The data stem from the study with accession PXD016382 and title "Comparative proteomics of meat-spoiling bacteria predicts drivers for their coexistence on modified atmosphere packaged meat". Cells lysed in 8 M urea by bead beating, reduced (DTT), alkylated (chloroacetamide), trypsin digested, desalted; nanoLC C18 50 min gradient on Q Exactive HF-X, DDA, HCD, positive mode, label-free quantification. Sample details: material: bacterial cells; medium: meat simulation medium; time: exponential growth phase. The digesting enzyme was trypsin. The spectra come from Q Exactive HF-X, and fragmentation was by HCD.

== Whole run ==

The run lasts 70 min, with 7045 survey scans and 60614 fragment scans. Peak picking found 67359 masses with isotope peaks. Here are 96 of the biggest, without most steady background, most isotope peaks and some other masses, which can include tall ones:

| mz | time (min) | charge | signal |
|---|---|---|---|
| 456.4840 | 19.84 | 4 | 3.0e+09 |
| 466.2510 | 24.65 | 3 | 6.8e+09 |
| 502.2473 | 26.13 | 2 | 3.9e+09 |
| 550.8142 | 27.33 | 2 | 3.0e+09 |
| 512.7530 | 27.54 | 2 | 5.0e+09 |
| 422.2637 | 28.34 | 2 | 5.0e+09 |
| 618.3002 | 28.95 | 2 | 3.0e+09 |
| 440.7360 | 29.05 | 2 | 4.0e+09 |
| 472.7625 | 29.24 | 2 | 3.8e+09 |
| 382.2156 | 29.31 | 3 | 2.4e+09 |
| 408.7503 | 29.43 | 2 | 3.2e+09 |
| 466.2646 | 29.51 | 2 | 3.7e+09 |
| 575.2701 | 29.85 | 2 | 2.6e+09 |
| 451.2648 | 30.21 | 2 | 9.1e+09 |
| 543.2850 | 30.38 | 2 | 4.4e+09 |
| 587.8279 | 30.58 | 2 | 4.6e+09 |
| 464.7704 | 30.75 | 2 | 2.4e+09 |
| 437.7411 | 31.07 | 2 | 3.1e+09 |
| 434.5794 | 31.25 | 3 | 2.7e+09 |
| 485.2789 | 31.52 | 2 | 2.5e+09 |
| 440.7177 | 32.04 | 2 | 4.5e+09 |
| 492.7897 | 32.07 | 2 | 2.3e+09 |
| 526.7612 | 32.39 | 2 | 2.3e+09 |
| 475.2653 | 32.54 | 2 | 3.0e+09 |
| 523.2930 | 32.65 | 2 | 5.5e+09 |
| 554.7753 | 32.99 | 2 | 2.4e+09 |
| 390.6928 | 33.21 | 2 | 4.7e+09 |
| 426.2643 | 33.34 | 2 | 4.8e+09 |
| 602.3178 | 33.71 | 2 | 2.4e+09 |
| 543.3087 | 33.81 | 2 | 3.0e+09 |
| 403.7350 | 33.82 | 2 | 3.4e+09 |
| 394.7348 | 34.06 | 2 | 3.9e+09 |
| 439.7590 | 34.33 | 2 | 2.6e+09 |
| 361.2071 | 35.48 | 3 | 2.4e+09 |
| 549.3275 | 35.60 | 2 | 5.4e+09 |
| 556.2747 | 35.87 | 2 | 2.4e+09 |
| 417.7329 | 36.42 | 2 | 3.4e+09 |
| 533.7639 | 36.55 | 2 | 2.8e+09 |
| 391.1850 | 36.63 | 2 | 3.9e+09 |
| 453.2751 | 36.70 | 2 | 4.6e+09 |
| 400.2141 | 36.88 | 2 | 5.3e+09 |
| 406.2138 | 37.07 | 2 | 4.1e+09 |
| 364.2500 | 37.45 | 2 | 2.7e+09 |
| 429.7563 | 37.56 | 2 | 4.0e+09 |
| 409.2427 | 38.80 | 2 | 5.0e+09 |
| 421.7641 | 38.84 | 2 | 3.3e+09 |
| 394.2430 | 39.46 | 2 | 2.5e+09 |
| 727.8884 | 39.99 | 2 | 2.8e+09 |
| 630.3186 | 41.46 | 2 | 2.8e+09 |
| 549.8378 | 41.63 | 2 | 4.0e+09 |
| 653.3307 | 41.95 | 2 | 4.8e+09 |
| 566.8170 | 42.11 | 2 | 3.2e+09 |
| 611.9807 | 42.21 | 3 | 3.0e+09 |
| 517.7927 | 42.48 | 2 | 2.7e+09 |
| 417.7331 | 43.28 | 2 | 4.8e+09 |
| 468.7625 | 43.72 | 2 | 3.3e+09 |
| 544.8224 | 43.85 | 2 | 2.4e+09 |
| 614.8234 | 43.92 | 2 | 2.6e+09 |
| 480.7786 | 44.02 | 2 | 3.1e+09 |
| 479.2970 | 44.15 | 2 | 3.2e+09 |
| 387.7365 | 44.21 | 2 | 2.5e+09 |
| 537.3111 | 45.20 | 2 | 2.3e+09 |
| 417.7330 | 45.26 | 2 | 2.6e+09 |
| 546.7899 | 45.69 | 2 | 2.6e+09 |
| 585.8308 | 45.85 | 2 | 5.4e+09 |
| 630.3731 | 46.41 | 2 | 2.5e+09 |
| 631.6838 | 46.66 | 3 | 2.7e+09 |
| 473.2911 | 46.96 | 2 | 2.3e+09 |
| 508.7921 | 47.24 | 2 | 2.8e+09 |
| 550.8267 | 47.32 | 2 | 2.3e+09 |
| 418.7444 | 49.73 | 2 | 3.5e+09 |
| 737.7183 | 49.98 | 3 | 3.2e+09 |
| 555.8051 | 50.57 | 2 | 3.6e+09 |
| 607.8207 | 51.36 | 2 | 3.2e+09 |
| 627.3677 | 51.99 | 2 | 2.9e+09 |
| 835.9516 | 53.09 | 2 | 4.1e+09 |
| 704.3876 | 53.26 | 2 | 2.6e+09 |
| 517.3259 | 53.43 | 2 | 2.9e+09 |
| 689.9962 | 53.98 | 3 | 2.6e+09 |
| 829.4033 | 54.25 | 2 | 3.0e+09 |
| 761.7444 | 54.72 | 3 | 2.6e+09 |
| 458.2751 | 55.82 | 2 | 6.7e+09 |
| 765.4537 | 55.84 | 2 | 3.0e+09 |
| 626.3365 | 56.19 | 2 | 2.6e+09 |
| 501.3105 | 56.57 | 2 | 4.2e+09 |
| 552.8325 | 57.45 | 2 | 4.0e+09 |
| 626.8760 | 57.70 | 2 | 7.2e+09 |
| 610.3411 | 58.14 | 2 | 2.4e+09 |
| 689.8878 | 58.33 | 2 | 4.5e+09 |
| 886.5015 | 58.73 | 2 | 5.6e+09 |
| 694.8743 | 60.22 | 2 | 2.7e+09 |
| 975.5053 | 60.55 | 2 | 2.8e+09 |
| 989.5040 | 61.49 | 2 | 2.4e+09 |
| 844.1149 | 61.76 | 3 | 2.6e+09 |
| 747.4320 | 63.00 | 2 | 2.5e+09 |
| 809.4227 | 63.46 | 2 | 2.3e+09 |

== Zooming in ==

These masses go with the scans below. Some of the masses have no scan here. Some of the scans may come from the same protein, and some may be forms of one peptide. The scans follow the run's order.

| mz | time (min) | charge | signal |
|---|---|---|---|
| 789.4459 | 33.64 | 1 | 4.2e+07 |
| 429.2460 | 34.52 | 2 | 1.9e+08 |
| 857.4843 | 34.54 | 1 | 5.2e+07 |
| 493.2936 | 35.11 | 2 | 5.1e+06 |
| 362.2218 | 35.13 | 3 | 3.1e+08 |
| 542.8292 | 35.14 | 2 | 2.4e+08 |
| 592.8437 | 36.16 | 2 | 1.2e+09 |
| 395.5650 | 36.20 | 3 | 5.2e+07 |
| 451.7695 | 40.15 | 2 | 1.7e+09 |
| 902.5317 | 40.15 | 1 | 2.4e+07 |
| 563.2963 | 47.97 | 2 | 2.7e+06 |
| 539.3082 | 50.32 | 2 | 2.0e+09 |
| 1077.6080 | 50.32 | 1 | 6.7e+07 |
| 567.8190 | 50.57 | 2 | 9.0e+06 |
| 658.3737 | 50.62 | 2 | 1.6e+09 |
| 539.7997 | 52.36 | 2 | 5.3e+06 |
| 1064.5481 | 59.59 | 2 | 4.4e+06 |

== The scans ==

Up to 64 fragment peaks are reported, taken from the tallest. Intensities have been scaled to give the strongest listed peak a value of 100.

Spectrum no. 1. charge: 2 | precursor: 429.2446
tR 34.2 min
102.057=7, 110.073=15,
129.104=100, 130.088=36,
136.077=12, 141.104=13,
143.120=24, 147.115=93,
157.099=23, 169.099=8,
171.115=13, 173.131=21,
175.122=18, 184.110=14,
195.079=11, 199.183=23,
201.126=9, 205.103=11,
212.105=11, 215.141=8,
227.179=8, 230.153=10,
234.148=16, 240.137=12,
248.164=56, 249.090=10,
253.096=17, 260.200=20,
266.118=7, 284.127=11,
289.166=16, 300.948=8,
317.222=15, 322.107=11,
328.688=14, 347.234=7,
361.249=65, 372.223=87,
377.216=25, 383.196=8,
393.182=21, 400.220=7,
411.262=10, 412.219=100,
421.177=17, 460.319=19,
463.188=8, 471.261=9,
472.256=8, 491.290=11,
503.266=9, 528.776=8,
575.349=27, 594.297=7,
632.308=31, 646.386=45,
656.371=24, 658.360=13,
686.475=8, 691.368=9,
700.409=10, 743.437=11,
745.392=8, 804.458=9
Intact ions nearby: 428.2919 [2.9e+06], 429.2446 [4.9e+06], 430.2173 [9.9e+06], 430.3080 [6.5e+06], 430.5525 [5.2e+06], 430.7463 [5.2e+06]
What each peak is:
* 147.12 = y(1)+ +K
* 248.16 = y(2)+ +T
* 361.25 = y(3)+ +L
* 460.32 = y(4)+ +V
* 575.35 = y(5)+ +D
* 646.39 = y(6)+ +A
* 743.44 = y(7)+ +P
* 372.22 = y(7)++
* 212.11 = b(2)+ +NP
* 129.10 = y(1)-H2O+
* 130.09 = y(1)-NH3+
* 230.15 = y(2)-H2O+
* 195.08 = b(2)-NH3+
* 266.12 = b(3)-NH3+
* 184.11 = a(2)+
* 284.13 = int(PAD)
* 383.20 = int(PADV)
Leading candidate: NPADVLTK (99%)

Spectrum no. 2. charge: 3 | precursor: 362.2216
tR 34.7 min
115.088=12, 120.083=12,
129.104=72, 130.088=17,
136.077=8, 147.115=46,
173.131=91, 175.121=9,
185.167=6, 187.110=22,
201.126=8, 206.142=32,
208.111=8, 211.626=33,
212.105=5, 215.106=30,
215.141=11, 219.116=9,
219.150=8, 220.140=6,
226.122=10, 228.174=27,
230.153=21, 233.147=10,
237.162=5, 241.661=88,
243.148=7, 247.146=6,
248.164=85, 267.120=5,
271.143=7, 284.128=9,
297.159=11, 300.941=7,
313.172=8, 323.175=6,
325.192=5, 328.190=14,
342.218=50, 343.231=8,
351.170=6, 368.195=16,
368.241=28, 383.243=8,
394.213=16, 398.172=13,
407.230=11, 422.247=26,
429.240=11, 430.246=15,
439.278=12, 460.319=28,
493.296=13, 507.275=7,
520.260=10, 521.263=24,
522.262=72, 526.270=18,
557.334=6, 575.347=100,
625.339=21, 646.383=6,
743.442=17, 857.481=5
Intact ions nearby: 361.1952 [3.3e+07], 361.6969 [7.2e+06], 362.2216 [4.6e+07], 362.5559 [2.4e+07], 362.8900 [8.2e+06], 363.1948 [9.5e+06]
Compared with scan 1, the neutral mass is about 227.17 Da heavier. The peaks in common include scan 1's y(1)+, y(2)+, y(4)+, y(5)+, y(6)+ and y(7)+.
What each peak is:
* 147.12 = y(1)+ +K
* 248.16 = y(2)+ +T
* 460.32 = y(4)+ +VL
* 575.35 = y(5)+ +D
* 646.38 = y(6)+ +A
* 743.44 = y(7)+ +P
* 857.48 = y(8)+ +N
* 493.30 = y(9)++ +K
* 228.17 = b(2)+ +VK
* 342.22 = b(3)+ +N
* 220.14 = b(4)++ +P
* 625.34 = b(6)+ +AD
* 313.17 = b(6)++
* 129.10 = y(1)-H2O+
* 130.09 = y(1)-NH3+
* 230.15 = y(2)-H2O+
* 557.33 = y(5)-H2O+
* 325.19 = b(3)-NH3+
* 422.25 = b(4)-NH3+
* 211.63 = b(4)-NH3++
* 247.15 = b(5)-NH3++
* 187.11 = int(DV-CO)
* 212.11 = int(NP)
* 215.11 = int(DV)
* 215.14 = int(LT)
* 243.15 = int(KN)
* 284.13 = int(PAD)
* 328.19 = int(DVL)
* 398.17 = int(NPAD)
* 429.24 = int(DVLT)
Leading candidate: VKNPADVLTK (99%)

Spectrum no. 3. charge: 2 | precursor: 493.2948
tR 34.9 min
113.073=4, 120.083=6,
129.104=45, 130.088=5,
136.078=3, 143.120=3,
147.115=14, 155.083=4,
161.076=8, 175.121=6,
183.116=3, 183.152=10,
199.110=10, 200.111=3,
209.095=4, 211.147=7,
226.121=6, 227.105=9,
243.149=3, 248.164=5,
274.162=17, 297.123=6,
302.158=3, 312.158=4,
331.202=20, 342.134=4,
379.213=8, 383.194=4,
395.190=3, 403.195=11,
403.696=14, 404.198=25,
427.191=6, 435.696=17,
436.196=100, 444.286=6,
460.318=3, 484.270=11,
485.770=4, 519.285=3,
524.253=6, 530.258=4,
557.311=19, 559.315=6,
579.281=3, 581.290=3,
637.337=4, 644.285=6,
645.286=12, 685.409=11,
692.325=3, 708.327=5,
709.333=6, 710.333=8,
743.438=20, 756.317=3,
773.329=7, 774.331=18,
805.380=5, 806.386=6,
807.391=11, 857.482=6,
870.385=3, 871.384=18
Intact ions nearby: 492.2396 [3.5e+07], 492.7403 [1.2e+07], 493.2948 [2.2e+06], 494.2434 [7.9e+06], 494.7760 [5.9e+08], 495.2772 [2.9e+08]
Against scan 2, the neutral mass is about 99.07 Da lighter. The two peak together, so the shorter may have broken off the longer in the ion source. Recurring here: scan 2's y(1)+, y(2)+, y(4)+, y(7)+ and y(8)+. Shifted by that mass: that scan's b(3)+ to 243.15 (b(2)+ here).
What each peak is:
* 147.12 = y(1)+ +K
* 248.16 = y(2)+ +T
* 460.32 = y(4)+ +VL
* 743.44 = y(7)+ +PAD
* 857.48 = y(8)+ +N
* 243.15 = b(2)+ +KN
* 129.10 = y(1)-H2O+
* 130.09 = y(1)-NH3+
* 226.12 = b(2)-NH3+
Leading candidate: KNPADVLTK (80%); alternatively other (20%)

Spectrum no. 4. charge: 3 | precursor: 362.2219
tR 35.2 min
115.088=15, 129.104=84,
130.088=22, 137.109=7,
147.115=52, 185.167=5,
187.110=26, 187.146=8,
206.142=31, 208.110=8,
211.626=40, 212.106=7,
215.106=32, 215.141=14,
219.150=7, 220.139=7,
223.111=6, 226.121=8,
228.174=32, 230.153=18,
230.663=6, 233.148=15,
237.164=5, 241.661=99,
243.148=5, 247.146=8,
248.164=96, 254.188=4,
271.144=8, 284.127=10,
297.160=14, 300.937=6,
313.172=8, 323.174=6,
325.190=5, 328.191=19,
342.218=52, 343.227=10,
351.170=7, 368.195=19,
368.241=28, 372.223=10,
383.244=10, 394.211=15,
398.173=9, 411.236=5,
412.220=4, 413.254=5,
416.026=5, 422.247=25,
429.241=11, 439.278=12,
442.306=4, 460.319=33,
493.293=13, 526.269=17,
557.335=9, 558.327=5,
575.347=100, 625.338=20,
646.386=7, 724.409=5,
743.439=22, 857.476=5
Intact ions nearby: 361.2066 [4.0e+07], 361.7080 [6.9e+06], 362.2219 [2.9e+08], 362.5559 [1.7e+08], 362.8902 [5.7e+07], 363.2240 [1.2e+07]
The same precursor as scan 2 and at about the same time. Shared peaks include scan 2's y(1)+, y(2)+, y(4)+, y(5)+, y(6)+, y(7)+, y(8)+ and y(9)++.
What each peak is:
* 147.12 = y(1)+ +K
* 248.16 = y(2)+ +T
* 460.32 = y(4)+ +VL
* 230.66 = y(4)++
* 575.35 = y(5)+ +D
* 646.39 = y(6)+ +A
* 743.44 = y(7)+ +P
* 372.22 = y(7)++
* 857.48 = y(8)+ +N
* 429.24 = y(8)++
* 493.29 = y(9)++ +K
* 228.17 = b(2)+ +VK
* 342.22 = b(3)+ +N
* 220.14 = b(4)++ +P
* 625.34 = b(6)+ +AD
* 313.17 = b(6)++
* 724.41 = b(7)+ +V
* 129.10 = y(1)-H2O+
* 130.09 = y(1)-NH3+
* 230.15 = y(2)-H2O+
* 442.31 = y(4)-H2O+
* 557.34 = y(5)-H2O+
* 325.19 = b(3)-NH3+
* 422.25 = b(4)-NH3+
* 211.63 = b(4)-NH3++
* 247.15 = b(5)-NH3++
* 187.11 = int(DV-CO)
* 187.15 = int(LT-CO)
* 212.11 = int(NP)
* 215.11 = int(DV)
* 215.14 = int(LT)
* 243.15 = int(KN)
* 284.13 = int(PAD)
* 328.19 = int(DVL)
* 398.17 = int(NPAD)
Leading candidate: VKNPADVLTK (99%)

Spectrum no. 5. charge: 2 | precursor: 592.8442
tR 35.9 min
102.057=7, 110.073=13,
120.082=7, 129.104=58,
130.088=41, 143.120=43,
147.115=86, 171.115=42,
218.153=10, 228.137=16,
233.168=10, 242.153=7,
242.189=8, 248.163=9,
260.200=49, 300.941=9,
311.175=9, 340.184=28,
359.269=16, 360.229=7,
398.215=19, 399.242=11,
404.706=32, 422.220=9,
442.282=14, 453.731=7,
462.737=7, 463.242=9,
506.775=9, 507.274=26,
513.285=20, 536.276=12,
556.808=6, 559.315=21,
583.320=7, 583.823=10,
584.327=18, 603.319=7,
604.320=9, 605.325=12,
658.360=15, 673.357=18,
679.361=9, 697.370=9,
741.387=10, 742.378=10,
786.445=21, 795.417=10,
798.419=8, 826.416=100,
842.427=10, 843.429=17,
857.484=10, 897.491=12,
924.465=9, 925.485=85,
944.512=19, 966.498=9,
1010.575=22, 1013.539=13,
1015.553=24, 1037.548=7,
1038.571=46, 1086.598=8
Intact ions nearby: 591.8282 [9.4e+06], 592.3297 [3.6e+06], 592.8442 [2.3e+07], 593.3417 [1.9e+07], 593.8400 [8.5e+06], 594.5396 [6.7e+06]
What each peak is:
* 147.12 = y(1)+ +K
* 260.20 = y(2)+ +L
* 359.27 = y(3)+ +V
* 786.45 = y(7)+
* 399.24 = b(3)+ +RIE
* 513.29 = b(4)+ +N
* 697.37 = b(6)+ +PS
* 826.42 = b(7)+ +E
* 925.49 = b(8)+ +V
* 463.24 = b(8)++
* 1038.57 = b(9)+ +L
* 129.10 = y(1)-H2O+
* 130.09 = y(1)-NH3+
* 242.19 = y(2)-H2O+
* 679.36 = b(6)-H2O+
* 340.18 = b(6)-H2O++
* 404.71 = b(7)-H2O++
* 798.42 = a(7)+
* 897.49 = a(8)+
* 1010.58 = a(9)+
* 584.33 = prec-NH3++
* 102.06 = imm. E
Leading candidate: RIENPSEVLK (99%)

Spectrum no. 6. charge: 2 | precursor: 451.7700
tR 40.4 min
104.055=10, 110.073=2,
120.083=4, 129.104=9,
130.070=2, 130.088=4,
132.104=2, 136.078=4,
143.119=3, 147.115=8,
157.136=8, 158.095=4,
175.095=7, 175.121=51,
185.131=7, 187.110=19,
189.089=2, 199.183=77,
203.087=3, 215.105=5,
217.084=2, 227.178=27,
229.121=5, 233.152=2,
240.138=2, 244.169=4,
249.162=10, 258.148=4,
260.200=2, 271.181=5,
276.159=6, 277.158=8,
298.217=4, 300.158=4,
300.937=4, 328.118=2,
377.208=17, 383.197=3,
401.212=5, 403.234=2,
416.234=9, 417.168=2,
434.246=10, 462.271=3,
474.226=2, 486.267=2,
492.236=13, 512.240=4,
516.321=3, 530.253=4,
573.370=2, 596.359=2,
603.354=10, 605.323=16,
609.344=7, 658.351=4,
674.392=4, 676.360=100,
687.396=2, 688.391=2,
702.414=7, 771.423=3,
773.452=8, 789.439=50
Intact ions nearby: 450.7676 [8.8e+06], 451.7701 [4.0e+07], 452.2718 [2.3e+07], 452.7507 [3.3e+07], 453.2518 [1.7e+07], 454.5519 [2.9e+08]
What each peak is:
* 147.12 = y(1)+ +K
* 276.16 = y(2)+ +E
* 377.21 = y(3)+ +T
* 492.24 = y(4)+ +D
* 605.32 = y(5)+ +L
* 676.36 = y(6)+ +A
* 789.44 = y(7)+ +L
* 227.18 = b(2)+ +IL
* 298.22 = b(3)+ +A
* 129.10 = y(1)-H2O+
* 130.09 = y(1)-NH3+
* 258.15 = y(2)-H2O+
* 474.23 = y(4)-H2O+
* 658.35 = y(6)-H2O+
* 199.18 = a(2)+
* 157.14 = int(LA-CO)
* 185.13 = int(LA)
* 189.09 = int(DT-CO)
* 217.08 = int(DT)
* 229.12 = int(LD)
* 300.16 = int(ALD)
Leading candidate: ILALDTEK (99%)

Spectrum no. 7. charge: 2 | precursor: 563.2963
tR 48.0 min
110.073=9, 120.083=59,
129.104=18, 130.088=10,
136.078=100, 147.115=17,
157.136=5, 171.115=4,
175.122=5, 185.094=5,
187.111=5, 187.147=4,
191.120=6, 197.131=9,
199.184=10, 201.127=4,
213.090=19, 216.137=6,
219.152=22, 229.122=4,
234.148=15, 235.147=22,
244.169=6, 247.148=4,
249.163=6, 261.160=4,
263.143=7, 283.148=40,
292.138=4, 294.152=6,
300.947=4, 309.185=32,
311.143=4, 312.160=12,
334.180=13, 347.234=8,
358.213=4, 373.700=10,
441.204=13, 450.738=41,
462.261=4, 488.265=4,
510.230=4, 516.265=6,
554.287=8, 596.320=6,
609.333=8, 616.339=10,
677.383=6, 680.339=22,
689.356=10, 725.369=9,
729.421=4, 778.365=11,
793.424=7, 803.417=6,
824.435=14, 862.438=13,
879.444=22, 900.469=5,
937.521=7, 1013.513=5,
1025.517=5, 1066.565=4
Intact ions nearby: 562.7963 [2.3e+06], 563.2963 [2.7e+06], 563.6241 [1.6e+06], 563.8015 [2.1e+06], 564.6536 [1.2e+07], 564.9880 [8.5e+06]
What each peak is:
* 175.12 = y(1)+ +R
* 677.38 = y(5)+
* 879.44 = y(7)+ +SD
* 247.15 = b(2)+ +FV
* 334.18 = b(3)+ +S
* 219.15 = a(2)+
* 554.29 = prec-H2O++
* 120.08 = imm. F
Leading candidate: FVSDLNQFR (90%)
Likely also present: LGYIGLTDM[Oxidation]K, 2+, precursor 563.80. Ions: y(1)+ 147.12, b(2)+ 171.12, y(2)+ 294.15, y(4)+ 510.23, y(6)+ 680.34, y(7)+ 793.42, y(9)+ 1013.51

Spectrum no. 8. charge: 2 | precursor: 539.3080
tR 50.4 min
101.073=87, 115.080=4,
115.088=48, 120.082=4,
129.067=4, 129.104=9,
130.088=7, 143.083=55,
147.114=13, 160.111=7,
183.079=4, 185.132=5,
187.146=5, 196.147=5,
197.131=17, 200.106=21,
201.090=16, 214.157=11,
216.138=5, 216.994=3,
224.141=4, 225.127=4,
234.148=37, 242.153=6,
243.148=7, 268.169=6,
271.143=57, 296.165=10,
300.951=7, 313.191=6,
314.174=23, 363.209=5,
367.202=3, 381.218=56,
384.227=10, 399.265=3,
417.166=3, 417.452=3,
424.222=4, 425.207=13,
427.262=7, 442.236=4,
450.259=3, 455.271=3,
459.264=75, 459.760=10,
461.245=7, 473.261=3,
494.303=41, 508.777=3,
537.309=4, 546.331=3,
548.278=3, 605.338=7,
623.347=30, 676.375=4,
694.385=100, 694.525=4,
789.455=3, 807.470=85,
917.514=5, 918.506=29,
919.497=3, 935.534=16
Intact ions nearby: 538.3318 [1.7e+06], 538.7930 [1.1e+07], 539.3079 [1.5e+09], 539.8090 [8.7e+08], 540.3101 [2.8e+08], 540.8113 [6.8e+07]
What each peak is:
* 147.11 = y(1)+ +K
* 234.15 = y(2)+ +S
* 381.22 = y(3)+ +F
* 494.30 = y(4)+ +I
* 623.35 = y(5)+ +E
* 694.39 = y(6)+ +A
* 807.47 = y(7)+ +L
* 935.53 = y(8)+ +Q
* 143.08 = b(2)+ +AA
* 271.14 = b(3)+ +Q
* 384.23 = b(4)+ +L
* 455.27 = b(5)+ +A
* 129.10 = y(1)-H2O+
* 130.09 = y(1)-NH3+
* 216.14 = y(2)-H2O+
* 363.21 = y(3)-H2O+
* 605.34 = y(5)-H2O+
* 676.38 = y(6)-H2O+
* 789.46 = y(7)-H2O+
* 917.51 = y(8)-H2O+
* 918.51 = y(8)-NH3+
* 459.26 = y(8)-H2O++
* 459.76 = y(8)-NH3++
* 367.20 = b(4)-NH3+
* 115.09 = a(2)+
* 243.15 = a(3)+
* 183.08 = int(AE-H2O)
* 185.13 = int(LA)
* 200.11 = int(AQ)
* 201.09 = int(AE)
* 214.16 = int(QL-CO)
* 242.15 = int(QL)
* 296.17 = int(LAE-H2O)
* 313.19 = int(AQL)
* 314.17 = int(LAE)
* 427.26 = int(LAEI)
* 442.24 = int(QLAE)
* 461.25 = int(AEIF)
* 101.07 = imm. Q
* 120.08 = imm. F
Leading candidate: AAQLAEIFSK (99%)

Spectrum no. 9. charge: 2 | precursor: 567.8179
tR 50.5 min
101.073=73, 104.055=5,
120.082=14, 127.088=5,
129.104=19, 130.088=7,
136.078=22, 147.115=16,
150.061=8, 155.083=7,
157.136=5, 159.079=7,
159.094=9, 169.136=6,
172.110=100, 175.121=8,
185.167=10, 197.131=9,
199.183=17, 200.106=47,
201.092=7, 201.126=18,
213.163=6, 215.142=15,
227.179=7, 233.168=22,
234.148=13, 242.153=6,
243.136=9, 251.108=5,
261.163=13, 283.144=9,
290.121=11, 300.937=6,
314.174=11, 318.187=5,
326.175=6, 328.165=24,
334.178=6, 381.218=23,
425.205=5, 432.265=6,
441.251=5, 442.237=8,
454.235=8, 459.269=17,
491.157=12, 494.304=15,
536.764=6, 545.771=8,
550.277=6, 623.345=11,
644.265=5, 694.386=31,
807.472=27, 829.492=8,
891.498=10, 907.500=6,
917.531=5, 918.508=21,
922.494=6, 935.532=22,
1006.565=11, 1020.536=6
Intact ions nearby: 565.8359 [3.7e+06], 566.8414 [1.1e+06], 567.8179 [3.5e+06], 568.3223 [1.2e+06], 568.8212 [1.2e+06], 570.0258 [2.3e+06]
Against scan 8, the neutral mass is about 57.02 Da heavier. Recurring here: that scan's y(1)+, y(2)+, y(3)+, y(4)+, y(5)+, y(6)+, y(7)+ and y(8)+. Shifted by that mass: that scan's b(2)+ to 200.11, b(3)+ to 328.17, b(4)+ to 441.25.
What each peak is:
* 147.12 = y(1)+ +K
* 234.15 = y(2)+ +S
* 381.22 = y(3)+ +F
* 494.30 = y(4)+ +I
* 623.35 = y(5)+ +E
* 694.39 = y(6)+ +A
* 807.47 = y(7)+ +L
* 935.53 = y(8)+ +Q
* 1006.57 = y(9)+ +A
* 200.11 = b(2)+ +[Carbamidomethyl]-AA
* 328.17 = b(3)+ +Q
* 441.25 = b(4)+ +L
* 129.10 = y(1)-H2O+
* 130.09 = y(1)-NH3+
* 918.51 = y(8)-NH3+
* 459.27 = y(8)-H2O++
* 101.07 = a(1)+
* 172.11 = a(2)+
* 201.09 = int(AE)
* 215.14 = int(EI-CO)
* 233.17 = int(IF-CO)
* 242.15 = int(QL)
* 243.14 = int(EI)
* 261.16 = int(IF)
* 314.17 = int(LAE)
* 442.24 = int(QLAE)
* 120.08 = imm. F
Leading candidate: [Carbamidomethyl]-AAQLAEIFSK (85%); alternatively other (15%)

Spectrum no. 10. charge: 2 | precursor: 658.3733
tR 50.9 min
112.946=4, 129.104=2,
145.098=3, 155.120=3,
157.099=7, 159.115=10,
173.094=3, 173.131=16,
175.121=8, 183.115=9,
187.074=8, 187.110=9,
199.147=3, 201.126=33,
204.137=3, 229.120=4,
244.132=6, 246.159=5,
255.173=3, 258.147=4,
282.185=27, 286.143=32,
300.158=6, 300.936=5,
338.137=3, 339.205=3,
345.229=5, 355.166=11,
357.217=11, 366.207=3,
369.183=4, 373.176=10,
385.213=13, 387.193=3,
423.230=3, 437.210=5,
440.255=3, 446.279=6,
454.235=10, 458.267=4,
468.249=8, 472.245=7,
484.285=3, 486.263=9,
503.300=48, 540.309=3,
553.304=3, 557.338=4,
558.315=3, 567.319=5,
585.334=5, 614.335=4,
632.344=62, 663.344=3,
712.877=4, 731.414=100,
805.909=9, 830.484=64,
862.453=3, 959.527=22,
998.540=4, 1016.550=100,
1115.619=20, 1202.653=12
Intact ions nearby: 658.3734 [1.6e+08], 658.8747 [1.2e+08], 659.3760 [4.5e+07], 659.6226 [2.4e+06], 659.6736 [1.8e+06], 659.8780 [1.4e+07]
What each peak is:
* 175.12 = y(1)+ +R
* 246.16 = y(2)+ +A
* 345.23 = y(3)+ +V
* 446.28 = y(4)+ +T
* 503.30 = y(5)+ +G
* 632.34 = y(6)+ +E
* 731.41 = y(7)+ +V
* 366.21 = y(7)++
* 830.48 = y(8)+ +V
* 959.53 = y(9)+ +E
* 1016.55 = y(10)+ +G
* 1115.62 = y(11)+ +V
* 558.32 = y(11)++
* 1202.65 = y(12)+ +S
* 201.13 = b(2)+ +LS
* 357.22 = b(4)+ +VG
* 486.26 = b(5)+ +E
* 585.33 = b(6)+ +V
* 614.34 = y(6)-H2O+
* 998.54 = y(10)-H2O+
* 183.12 = b(2)-H2O+
* 282.19 = b(3)-H2O+
* 339.21 = b(4)-H2O+
* 468.25 = b(5)-H2O+
* 567.32 = b(6)-H2O+
* 173.13 = a(2)+
* 458.27 = a(5)+
* 557.34 = a(6)+
* 129.10 = int(VG-CO)
* 157.10 = int(VG)
* 159.12 = int(SV-CO)
* 187.07 = int(GE)
* 187.11 = int(SV)
* 199.15 = int(VV)
* 229.12 = int(EV)
* 244.13 = int(SVG)
* 258.15 = int(GTV)
* 286.14 = int(VGE)
* 373.18 = int(SVGE)
* 385.21 = int(VGEV)
* 387.19 = int(VEGT)
Leading candidate: LSVGEVVEGTVAR (99%)

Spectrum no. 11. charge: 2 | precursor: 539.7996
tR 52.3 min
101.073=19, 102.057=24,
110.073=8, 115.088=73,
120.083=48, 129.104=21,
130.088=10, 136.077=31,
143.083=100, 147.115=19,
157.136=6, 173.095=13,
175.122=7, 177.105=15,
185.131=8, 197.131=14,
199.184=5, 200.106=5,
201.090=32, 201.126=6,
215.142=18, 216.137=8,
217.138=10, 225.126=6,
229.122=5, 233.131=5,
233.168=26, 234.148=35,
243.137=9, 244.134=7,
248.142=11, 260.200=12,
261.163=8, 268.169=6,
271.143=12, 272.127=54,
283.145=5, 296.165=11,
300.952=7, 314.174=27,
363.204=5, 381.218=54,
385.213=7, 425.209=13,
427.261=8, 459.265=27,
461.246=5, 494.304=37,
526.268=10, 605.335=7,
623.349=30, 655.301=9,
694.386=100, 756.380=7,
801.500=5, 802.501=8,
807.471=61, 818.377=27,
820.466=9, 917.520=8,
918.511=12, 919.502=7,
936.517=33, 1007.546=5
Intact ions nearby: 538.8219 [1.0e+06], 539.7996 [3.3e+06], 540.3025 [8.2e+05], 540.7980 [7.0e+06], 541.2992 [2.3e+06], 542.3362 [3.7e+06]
Against scan 8, this peptide measures about 0.98 Da heavier. Shared peaks include that scan's b(2)+, y(1)+, y(2)+, y(3)+, y(4)+, y(5)+, y(6)+ and y(7)+. Moved by the same mass: scan 8's b(3)+ to 272.13, b(4)+ to 385.21, y(8)+ to 936.52.
What each peak is:
* 147.12 = y(1)+ +K
* 234.15 = y(2)+ +S
* 381.22 = y(3)+ +F
* 494.30 = y(4)+ +I
* 623.35 = y(5)+ +E
* 694.39 = y(6)+ +A
* 807.47 = y(7)+ +L
* 936.52 = y(8)+ +Q[Deamidated]
* 1007.55 = y(9)+ +A
* 143.08 = b(2)+ +AA
* 272.13 = b(3)+ +Q[Deamidated]
* 385.21 = b(4)+ +L
* 129.10 = y(1)-H2O+
* 130.09 = y(1)-NH3+
* 216.14 = y(2)-H2O+
* 363.20 = y(3)-H2O+
* 605.34 = y(5)-H2O+
* 918.51 = y(8)-H2O+
* 115.09 = a(2)+
* 244.13 = a(3)+
* 157.14 = int(LA-CO)
* 173.10 = int(AQ[Deamidated]-CO)
* 185.13 = int(LA)
* 201.09 = int(AQ[Deamidated])
* 215.14 = int(Q[Deamidated]L-CO)
* 233.17 = int(IF-CO)
* 243.14 = int(Q[Deamidated]L)
* 261.16 = int(IF)
* 314.17 = int(AQ[Deamidated]L)
* 427.26 = int(LAEI)
* 461.25 = int(AEIF)
* 102.06 = imm. E
* 120.08 = imm. F
Leading candidate: AAQ[Deamidated]LAEIFSK (99%)

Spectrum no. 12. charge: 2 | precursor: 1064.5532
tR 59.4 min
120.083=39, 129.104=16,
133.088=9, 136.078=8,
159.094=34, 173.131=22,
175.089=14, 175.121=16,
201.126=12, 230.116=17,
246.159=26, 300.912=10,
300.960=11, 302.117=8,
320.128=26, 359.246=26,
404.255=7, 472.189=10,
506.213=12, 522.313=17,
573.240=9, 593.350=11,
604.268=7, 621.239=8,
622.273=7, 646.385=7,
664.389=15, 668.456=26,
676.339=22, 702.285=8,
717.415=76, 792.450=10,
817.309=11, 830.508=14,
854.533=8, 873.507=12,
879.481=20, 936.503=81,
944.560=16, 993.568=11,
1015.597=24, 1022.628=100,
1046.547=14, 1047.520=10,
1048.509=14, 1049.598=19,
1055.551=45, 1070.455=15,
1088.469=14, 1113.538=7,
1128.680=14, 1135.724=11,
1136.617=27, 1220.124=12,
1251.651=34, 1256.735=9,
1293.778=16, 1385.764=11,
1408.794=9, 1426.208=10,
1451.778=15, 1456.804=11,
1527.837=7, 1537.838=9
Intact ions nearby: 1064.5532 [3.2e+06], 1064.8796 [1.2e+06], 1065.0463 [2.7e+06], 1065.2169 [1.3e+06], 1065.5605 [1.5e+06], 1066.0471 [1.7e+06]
What each peak is:
* 404.26 = y(4)+
* 646.39 = y(6)+ +LE
* 873.51 = y(9)+ +GAV
* 944.56 = y(10)+ +A
* 1015.60 = y(11)+ +A
* 1128.68 = y(12)+ +I
* 1256.74 = y(13)+ +Q
* 1385.76 = y(14)+ +E
* 1456.80 = y(15)+ +A
* 1527.84 = y(16)+ +A
* 472.19 = b(4)+
* 129.10 = y(1)-H2O+
* 1055.55 = prec-H2O++
* 159.09 = imm. W
Leading candidate: GPW[Oxidation]DEAAEQIAAGAVLEGTVK (35%); alternatively other (65%)

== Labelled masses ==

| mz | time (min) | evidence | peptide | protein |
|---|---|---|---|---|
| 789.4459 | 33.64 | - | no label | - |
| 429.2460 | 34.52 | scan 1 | NPADVLTK | rpsA |
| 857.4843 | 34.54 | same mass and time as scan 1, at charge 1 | NPADVLTK | rpsA |
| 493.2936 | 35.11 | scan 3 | KNPADVLTK (uncertain) | rpsA, if the peptide is right |
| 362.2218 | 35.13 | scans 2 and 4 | VKNPADVLTK | rpsA |
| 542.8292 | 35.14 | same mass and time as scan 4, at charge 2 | VKNPADVLTK | rpsA |
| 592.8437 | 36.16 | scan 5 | RIENPSEVLK | rpsA |
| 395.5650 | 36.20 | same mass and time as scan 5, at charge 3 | RIENPSEVLK | rpsA |
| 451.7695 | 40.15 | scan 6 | ILALDTEK | rpsA |
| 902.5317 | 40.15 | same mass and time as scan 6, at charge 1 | ILALDTEK | rpsA |
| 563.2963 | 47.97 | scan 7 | FVSDLNQFR | rpsA |
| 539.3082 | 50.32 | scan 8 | AAQLAEIFSK | rpsA |
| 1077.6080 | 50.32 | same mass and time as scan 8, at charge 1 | AAQLAEIFSK | rpsA |
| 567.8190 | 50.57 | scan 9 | [Carbamidomethyl]-AAQLAEIFSK | rpsA |
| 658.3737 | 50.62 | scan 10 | LSVGEVVEGTVAR | rpsA |
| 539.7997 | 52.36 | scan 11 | AAQ[Deamidated]LAEIFSK | rpsA |
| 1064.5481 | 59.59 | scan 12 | GPW[Oxidation]DEAAEQIAAGAVLEGTVK (only a guess) | rpsA, if the peptide is right |

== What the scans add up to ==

- Scans 1, 2, 4, 5, 6, 7, 8, 9, 10 and 11: 7 peptides of 30S ribosomal protein S1 (rpsA, A0A9Q3SY01). These scans cover residues 146-154, 185-207, 234-243, 251-258 and 319-328 of its 397 residues. Scans 3 and 12 may belong here too.